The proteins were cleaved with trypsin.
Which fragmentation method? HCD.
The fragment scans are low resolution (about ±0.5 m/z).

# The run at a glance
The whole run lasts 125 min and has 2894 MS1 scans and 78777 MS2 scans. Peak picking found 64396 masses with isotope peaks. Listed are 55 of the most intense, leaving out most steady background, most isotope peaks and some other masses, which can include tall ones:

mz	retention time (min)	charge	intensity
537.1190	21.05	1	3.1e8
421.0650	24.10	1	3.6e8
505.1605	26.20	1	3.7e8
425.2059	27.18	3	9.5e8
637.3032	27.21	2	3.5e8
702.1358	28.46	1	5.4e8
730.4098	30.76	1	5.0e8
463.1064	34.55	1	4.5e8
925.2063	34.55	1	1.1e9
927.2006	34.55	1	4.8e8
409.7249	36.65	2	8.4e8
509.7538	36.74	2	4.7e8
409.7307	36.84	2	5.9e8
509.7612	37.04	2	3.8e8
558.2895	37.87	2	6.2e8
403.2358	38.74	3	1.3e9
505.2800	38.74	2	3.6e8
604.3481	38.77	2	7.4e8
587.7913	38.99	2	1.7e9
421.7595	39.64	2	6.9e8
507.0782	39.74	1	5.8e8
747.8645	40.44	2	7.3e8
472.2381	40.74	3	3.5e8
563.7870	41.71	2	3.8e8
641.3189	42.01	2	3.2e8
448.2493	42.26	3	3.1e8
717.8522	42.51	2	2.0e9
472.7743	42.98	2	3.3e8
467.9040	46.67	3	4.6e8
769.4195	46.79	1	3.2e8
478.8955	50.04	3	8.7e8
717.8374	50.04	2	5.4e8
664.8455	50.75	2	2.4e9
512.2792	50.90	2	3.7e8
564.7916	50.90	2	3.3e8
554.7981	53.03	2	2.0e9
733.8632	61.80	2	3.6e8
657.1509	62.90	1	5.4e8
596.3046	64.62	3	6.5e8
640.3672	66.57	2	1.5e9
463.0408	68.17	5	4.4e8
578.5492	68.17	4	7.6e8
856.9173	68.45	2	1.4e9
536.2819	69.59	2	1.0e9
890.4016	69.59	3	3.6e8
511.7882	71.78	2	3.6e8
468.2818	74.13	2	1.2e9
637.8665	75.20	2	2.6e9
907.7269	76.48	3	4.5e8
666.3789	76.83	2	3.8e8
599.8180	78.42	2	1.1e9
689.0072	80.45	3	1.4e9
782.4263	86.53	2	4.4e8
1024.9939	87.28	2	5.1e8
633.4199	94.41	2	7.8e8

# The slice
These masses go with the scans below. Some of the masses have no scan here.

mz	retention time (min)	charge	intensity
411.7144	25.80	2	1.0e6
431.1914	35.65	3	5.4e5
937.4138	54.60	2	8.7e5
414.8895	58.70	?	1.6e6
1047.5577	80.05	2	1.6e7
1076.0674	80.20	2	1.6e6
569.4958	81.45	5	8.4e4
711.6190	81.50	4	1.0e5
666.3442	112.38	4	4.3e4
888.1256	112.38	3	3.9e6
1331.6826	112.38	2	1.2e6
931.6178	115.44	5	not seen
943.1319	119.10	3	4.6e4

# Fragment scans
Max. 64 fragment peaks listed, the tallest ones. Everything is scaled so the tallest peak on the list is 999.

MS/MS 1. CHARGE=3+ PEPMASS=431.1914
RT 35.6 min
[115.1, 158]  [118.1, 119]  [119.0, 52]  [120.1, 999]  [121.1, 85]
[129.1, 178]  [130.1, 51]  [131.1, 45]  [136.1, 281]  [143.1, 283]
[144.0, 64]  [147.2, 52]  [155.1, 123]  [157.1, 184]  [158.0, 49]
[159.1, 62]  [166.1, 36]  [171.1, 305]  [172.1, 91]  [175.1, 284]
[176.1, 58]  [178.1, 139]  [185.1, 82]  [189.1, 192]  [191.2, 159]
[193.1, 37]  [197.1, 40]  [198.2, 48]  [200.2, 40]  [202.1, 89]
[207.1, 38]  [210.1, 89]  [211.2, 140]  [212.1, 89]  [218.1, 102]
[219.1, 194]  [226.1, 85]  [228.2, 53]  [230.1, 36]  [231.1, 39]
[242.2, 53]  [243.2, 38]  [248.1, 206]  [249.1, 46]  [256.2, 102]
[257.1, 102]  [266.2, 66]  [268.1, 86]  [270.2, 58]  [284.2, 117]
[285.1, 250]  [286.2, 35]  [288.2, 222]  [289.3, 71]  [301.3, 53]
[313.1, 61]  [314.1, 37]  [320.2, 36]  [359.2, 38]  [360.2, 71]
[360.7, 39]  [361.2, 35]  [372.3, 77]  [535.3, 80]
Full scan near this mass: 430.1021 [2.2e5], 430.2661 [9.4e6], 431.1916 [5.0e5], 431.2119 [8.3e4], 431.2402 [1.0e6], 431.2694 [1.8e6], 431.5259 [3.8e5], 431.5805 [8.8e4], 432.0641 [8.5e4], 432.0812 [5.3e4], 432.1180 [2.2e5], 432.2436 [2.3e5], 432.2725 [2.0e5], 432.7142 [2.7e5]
Ion assignments: 120.1 y1, 257.1 y2, 136.1 b2^2+, 129.1 a1 or y2^2+
Proposed sequence: RNHPPESC(cam)GHT [uncertain]

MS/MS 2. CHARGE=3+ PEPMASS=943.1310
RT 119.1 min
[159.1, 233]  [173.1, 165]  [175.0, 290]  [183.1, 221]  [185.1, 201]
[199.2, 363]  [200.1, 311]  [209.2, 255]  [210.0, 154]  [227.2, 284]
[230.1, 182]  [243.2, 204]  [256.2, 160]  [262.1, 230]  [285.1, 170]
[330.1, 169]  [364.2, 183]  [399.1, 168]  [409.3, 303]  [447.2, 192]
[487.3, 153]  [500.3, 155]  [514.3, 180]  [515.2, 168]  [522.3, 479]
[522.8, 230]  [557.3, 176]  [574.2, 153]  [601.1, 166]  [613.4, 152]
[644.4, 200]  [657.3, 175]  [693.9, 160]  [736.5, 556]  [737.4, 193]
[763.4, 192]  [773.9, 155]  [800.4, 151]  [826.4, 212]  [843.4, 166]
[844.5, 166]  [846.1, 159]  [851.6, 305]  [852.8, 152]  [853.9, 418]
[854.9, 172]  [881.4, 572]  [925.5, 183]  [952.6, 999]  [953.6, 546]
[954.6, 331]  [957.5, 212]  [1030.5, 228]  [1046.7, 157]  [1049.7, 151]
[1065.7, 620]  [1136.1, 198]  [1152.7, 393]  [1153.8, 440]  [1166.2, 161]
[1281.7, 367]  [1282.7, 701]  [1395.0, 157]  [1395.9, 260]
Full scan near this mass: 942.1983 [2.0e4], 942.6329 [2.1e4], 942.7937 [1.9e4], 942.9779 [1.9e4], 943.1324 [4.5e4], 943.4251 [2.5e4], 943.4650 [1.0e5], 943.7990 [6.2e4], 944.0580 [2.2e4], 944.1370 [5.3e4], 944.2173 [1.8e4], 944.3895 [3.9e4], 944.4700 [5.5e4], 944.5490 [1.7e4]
Ion assignments: 175.0 y1, 262.1 y2, 409.3 y3, 522.3 y4, 736.5 y6, 851.6 y7, 952.6 y8, 1065.7 y9, 1152.7 y10, 1281.7 y11, 1395.0 y12, 843.4 b7, 957.5 b8, 773.9 b13^2+, 1046.7 b18^2+, 1153.8 b20^2+, 183.1 b2-NH3, 613.4 b5-NH3, 826.4 b7-NH3, 159.1 immonium W, 737.4 y6 isotope, 852.8 y7 isotope, 953.6 y8 isotope
Proposed sequence: AQWDENVNSFEIIESLTDTLLFSR [secure]

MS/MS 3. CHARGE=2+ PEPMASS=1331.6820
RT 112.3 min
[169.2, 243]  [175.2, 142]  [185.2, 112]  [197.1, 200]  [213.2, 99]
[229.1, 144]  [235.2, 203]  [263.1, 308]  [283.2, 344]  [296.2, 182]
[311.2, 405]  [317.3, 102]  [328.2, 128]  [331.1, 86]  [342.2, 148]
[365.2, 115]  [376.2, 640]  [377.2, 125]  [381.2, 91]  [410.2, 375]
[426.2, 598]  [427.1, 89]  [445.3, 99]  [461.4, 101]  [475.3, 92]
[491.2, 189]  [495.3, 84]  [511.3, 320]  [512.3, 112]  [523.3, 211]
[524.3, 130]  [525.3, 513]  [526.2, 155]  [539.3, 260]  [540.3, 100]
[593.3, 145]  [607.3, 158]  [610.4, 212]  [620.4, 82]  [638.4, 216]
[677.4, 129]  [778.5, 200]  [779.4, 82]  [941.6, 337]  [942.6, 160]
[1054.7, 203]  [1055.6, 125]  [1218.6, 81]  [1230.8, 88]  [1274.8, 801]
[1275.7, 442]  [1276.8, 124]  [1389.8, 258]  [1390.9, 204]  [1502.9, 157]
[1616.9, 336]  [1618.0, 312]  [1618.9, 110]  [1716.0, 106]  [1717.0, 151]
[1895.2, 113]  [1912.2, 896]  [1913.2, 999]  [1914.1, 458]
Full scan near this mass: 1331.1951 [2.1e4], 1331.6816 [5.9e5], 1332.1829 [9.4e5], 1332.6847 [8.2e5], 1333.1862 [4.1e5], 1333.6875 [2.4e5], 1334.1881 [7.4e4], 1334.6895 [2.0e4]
Ion assignments: 175.2 y1, 677.4 y5, 778.5 y6, 941.6 y7, 1054.7 y8, 1274.8 y10, 1389.8 y11, 1502.9 y12, 1616.9 y13, 1716.0 y14, 1912.2 y16, 229.1 b2, 376.2 b3, 539.3 b4, 638.4 b5, 620.4 b5-H2O, 610.4 a5, 377.2 b3 isotope, 540.3 b4 isotope, 779.4 y6 isotope, 942.6 y7 isotope, 1055.6 y8 isotope, 1275.7 y10 isotope, 1390.9 y11 isotope, 1618.0 y13 isotope, 1913.2 y16 isotope
Proposed sequence: LDFYVLPVVNIDGYIYTWTTNR [secure]

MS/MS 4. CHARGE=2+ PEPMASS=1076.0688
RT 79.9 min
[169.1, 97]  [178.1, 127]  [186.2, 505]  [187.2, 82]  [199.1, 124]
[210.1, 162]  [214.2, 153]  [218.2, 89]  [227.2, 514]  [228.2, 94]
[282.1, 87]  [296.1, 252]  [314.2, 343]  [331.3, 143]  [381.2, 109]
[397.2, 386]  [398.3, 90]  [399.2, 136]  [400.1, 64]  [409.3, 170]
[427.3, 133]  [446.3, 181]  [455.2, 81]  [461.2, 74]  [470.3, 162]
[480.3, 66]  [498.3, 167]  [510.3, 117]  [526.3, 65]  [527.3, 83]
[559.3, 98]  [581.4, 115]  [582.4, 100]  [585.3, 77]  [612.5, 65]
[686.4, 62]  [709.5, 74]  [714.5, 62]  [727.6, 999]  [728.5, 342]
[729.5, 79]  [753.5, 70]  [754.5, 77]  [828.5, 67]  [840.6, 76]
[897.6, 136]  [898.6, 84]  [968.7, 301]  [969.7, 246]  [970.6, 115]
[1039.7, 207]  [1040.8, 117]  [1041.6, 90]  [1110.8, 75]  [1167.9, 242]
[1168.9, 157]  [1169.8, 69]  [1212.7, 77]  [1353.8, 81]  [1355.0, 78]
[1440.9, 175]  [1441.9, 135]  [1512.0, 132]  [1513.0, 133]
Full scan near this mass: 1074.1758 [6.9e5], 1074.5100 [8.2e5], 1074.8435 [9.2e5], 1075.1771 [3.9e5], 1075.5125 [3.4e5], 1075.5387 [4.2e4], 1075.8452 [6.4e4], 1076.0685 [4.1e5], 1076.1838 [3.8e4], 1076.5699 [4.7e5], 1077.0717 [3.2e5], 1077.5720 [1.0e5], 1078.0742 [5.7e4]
Ion assignments: 218.2 y2, 331.3 y3, 446.3 y4, 559.3 y5, 727.6 y7, 840.6 y8, 897.6 y9, 968.7 y10, 1039.7 y11, 1110.8 y12, 1167.9 y13, 1353.8 y15, 1440.9 y16, 1512.0 y17, 214.2 b2, 527.3 b5, 709.5 y7-H2O, 510.3 b5-NH3, 186.2 a2, 728.5 y7 isotope, 898.6 y9 isotope, 1040.8 y11 isotope, 1168.9 y13 isotope, 1355.0 y15 isotope, 1441.9 y16 isotope, 1513.0 y17 isotope
Proposed sequence: (cam)-GVPESLASGEGAAAGLPALDLAK [favoured]

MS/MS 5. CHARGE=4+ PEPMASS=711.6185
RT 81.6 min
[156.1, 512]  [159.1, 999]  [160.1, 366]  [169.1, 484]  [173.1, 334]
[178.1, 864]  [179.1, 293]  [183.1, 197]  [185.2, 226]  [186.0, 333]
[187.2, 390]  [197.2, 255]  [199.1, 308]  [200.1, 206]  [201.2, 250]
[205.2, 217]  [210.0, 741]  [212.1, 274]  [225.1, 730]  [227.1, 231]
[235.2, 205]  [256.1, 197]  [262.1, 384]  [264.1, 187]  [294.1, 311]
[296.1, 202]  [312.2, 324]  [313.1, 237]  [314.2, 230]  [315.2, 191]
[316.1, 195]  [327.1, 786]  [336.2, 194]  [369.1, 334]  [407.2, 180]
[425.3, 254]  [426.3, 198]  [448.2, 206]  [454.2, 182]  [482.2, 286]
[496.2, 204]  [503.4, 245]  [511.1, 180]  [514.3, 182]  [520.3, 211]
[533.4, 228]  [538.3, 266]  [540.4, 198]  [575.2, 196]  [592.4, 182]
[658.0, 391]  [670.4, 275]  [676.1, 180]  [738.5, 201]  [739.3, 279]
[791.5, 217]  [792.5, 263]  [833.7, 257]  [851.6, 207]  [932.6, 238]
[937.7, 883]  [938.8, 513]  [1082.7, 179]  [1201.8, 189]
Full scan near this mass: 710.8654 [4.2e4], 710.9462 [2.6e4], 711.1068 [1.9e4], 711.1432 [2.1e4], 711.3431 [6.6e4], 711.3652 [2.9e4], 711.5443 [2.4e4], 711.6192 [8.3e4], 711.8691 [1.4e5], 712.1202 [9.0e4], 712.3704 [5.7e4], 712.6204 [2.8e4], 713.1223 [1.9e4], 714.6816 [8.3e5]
Ion assignments: 262.1 y2, 533.4 y5, 670.4 y6, 937.7 y9, 225.1 b2, 312.2 b3, 425.3 b4, 538.3 b5, 738.5 b7, 851.6 b8, 1082.7 b10, 294.1 b3-H2O, 407.2 b4-H2O, 520.3 b5-H2O, 197.2 a2, 938.8 y9 isotope
Proposed sequence: SHSLLVTLAC(cam)HLPNDFTPAVHASLDK [secure]

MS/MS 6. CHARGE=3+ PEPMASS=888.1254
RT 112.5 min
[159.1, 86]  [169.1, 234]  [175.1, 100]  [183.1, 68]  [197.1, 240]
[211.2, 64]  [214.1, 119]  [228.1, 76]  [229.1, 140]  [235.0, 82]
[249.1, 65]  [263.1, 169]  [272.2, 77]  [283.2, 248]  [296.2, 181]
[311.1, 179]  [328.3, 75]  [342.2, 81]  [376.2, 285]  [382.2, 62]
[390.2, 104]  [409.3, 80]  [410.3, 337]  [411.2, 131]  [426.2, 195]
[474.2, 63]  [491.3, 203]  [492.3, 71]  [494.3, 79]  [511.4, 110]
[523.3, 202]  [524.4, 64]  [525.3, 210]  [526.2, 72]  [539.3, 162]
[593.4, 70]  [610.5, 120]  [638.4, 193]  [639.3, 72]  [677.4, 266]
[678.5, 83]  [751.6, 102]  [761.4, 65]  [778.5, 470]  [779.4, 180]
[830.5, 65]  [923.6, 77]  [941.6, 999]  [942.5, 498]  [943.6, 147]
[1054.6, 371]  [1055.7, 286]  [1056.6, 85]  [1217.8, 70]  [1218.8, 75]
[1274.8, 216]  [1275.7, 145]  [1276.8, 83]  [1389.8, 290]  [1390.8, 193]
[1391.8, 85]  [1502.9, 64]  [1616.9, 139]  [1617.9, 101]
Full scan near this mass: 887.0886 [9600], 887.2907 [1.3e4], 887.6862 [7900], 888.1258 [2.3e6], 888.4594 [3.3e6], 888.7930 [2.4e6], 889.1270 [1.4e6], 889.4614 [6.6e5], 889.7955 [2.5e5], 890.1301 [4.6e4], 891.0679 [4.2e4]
The same neutral mass as scan 3, at another charge and at about the same time. Recurring here: scan 3's y5, y6, y7, y8, y10, y11, y12 and y13.
Ion assignments: 175.1 y1, 390.2 y3, 491.3 y4, 677.4 y5, 778.5 y6, 941.6 y7, 1054.6 y8, 1274.8 y10, 1389.8 y11, 1502.9 y12, 1616.9 y13, 229.1 b2, 376.2 b3, 539.3 b4, 638.4 b5, 751.6 b6, 272.2 y2-NH3, 761.4 y6-NH3, 923.6 y7-H2O, 211.2 b2-H2O, 830.5 b7-H2O, 511.4 a4, 159.1 immonium W, 492.3 y4 isotope, 639.3 b5 isotope, 678.5 y5 isotope, 779.4 y6 isotope, 942.5 y7 isotope, 1055.7 y8 isotope, 1275.7 y10 isotope, 1390.8 y11 isotope, 1617.9 y13 isotope
Proposed sequence: LDFYVLPVVNIDGYIYTWTTNR [secure]

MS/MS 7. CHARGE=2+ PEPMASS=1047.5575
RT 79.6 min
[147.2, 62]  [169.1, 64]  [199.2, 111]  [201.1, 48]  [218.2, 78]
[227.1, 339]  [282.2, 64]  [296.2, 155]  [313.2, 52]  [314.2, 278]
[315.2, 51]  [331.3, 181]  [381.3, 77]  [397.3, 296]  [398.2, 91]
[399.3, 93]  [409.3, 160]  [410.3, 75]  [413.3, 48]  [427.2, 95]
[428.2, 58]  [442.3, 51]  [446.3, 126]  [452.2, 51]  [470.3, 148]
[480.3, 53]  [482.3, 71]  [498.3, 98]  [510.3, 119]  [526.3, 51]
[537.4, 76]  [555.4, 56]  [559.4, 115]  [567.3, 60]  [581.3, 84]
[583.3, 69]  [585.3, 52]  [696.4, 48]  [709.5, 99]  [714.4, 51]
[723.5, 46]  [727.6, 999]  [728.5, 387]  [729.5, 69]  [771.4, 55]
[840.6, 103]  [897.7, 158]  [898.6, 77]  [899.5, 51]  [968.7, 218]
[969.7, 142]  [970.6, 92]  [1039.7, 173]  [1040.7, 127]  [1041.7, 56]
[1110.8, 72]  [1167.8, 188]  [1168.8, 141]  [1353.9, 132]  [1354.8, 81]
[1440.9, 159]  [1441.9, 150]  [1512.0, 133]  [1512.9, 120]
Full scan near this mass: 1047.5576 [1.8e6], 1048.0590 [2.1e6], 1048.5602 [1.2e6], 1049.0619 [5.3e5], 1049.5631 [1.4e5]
Ion assignments: 147.2 y1, 218.2 y2, 331.3 y3, 446.3 y4, 559.4 y5, 727.6 y7, 840.6 y8, 897.7 y9, 968.7 y10, 1039.7 y11, 1110.8 y12, 1167.8 y13, 1353.9 y15, 1440.9 y16, 1512.0 y17, 470.3 b5, 583.3 b6, 709.5 y7-H2O, 452.2 b5-H2O, 723.5 b8-H2O, 442.3 a5, 555.4 a6, 728.5 y7 isotope, 898.6 y9 isotope, 969.7 y10 isotope, 1040.7 y11 isotope, 1168.8 y13 isotope, 1354.8 y15 isotope, 1441.9 y16 isotope, 1512.9 y17 isotope
Proposed sequence: GVPESLASGEGAAAGLPALDLAK [secure]

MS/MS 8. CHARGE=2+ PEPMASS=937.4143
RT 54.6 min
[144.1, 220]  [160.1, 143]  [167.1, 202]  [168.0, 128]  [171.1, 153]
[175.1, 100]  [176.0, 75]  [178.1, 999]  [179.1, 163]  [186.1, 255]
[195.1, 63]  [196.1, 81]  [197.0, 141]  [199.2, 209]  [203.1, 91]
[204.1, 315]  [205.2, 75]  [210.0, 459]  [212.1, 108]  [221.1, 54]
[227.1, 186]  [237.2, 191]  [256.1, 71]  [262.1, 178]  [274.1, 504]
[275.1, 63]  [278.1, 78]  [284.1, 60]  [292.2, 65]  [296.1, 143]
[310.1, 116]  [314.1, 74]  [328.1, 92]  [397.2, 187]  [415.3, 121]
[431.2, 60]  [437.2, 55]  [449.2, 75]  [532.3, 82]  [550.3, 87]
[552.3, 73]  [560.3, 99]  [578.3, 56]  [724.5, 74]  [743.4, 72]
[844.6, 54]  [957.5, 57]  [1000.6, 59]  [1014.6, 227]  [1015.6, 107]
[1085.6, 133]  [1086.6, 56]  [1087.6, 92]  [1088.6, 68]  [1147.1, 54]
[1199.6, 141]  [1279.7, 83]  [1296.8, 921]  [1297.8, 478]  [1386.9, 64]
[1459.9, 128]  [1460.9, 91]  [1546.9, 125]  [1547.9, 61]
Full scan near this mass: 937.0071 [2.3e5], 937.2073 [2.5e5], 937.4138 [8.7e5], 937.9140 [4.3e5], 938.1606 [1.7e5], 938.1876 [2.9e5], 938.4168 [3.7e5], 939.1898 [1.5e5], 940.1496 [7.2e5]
Ion assignments: 175.1 y1, 743.4 y5, 844.6 y6, 957.5 y7, 1014.6 y8, 1085.6 y9, 1199.6 y10, 1296.8 y11, 1459.9 y12, 1546.9 y13, 199.2 b2, 328.1 b3, 415.3 b4, 578.3 b5, 1279.7 y11-NH3, 310.1 b3-H2O, 397.2 b4-H2O, 560.3 b5-H2O, 171.1 a2, 550.3 a5, 1015.6 y8 isotope, 1086.6 y9 isotope, 1297.8 y11 isotope, 1460.9 y12 isotope, 1547.9 y13 isotope
Proposed sequence: TPESYPNAGLTMNYC(cam)R [secure]

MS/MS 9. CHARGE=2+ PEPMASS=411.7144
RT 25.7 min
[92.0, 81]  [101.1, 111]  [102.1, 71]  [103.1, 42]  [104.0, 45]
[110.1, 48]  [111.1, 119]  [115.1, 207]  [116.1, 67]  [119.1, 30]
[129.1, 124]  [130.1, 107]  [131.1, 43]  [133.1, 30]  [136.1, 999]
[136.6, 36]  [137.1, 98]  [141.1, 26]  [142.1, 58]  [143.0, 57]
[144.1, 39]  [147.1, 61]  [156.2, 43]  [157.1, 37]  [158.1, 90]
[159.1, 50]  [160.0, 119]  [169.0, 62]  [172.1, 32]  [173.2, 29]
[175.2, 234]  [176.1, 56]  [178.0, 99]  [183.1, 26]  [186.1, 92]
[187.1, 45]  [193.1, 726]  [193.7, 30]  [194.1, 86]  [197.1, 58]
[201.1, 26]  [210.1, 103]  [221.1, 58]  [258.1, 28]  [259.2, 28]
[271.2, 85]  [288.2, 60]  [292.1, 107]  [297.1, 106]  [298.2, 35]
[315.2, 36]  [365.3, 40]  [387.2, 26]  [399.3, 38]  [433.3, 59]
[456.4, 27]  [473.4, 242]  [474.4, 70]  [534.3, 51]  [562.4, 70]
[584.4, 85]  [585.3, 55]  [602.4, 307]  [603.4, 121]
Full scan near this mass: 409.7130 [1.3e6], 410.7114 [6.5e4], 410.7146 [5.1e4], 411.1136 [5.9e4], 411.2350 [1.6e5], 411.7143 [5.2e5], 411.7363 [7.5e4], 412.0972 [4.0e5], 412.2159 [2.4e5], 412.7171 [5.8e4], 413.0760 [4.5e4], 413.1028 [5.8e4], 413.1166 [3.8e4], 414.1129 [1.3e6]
Ion assignments: none
Proposed sequence: no confident match

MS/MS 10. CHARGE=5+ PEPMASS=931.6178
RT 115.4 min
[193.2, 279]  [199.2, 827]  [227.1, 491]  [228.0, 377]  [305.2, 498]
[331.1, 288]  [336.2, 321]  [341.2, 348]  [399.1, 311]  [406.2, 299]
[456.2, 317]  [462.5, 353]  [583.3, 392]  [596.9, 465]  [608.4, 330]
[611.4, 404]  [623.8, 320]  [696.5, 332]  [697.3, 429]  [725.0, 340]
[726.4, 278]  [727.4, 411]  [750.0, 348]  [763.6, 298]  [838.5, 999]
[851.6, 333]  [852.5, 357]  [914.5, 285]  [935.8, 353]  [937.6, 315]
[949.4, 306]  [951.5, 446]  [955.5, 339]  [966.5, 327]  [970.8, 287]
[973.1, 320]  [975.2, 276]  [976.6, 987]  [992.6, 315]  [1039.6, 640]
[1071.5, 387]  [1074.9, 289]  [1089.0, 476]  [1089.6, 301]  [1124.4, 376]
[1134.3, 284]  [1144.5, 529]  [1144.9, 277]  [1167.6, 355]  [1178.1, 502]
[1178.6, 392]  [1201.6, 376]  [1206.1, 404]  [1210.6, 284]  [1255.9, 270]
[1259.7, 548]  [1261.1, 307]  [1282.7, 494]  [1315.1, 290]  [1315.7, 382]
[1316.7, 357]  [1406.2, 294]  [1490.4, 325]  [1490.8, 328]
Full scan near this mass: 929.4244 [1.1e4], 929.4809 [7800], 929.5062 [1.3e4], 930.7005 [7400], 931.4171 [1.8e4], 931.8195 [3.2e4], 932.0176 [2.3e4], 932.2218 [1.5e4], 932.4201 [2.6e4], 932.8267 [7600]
Ion assignments: none
Proposed sequence: not identified

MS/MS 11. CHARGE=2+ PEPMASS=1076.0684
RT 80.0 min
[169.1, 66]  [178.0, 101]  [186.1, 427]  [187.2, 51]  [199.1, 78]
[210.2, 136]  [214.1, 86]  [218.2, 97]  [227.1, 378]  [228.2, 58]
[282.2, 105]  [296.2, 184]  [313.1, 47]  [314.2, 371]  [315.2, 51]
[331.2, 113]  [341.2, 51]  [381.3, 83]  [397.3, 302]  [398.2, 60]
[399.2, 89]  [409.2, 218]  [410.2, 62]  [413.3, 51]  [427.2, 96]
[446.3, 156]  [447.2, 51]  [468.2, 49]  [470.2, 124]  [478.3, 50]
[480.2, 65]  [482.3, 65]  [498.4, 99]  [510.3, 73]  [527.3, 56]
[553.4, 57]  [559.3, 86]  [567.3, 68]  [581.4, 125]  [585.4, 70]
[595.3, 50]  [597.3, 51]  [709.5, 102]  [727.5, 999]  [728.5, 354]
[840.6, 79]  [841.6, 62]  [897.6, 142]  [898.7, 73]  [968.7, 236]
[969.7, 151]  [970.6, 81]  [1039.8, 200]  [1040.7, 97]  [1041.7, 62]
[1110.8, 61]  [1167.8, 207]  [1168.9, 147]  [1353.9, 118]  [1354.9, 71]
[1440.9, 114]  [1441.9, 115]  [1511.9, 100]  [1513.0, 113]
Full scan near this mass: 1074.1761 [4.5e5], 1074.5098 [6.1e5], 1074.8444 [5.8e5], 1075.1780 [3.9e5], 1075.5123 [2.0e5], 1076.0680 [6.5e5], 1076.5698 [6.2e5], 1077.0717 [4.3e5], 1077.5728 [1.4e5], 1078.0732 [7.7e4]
Relative to scan 7, this peptide measures about 57.02 Da heavier. The peaks in common include that scan's y9, y10, y11, y12, y13, y15, y16 and y17. Shifted by that mass: that scan's b5 to 527.3.
Ion assignments: 218.2 y2, 331.2 y3, 446.3 y4, 559.3 y5, 727.5 y7, 840.6 y8, 897.6 y9, 968.7 y10, 1039.8 y11, 1110.8 y12, 1167.8 y13, 1353.9 y15, 1440.9 y16, 1511.9 y17, 214.1 b2, 527.3 b5, 314.2 y3-NH3, 709.5 y7-H2O, 510.3 b5-NH3, 186.1 a2, 447.2 y4 isotope, 728.5 y7 isotope, 898.7 y9 isotope, 969.7 y10 isotope, 1040.7 y11 isotope, 1168.9 y13 isotope, 1354.9 y15 isotope, 1441.9 y16 isotope, 1513.0 y17 isotope
Proposed sequence: (cam)-GVPESLASGEGAAAGLPALDLAK [uncertain]

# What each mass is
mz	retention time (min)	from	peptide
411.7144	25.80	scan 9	unassigned
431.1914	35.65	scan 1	RNHPPESC(cam)GHT (only a guess)
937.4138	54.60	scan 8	TPESYPNAGLTMNYC(cam)R
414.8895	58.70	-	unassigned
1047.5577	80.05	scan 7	GVPESLASGEGAAAGLPALDLAK
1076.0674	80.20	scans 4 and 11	(cam)-GVPESLASGEGAAAGLPALDLAK (uncertain)
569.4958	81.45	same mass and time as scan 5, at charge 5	SHSLLVTLAC(cam)HLPNDFTPAVHASLDK
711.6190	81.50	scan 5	SHSLLVTLAC(cam)HLPNDFTPAVHASLDK
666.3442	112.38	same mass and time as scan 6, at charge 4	LDFYVLPVVNIDGYIYTWTTNR
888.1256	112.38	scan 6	LDFYVLPVVNIDGYIYTWTTNR
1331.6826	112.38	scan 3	LDFYVLPVVNIDGYIYTWTTNR
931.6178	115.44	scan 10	unassigned
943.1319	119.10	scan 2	AQWDENVNSFEIIESLTDTLLFSR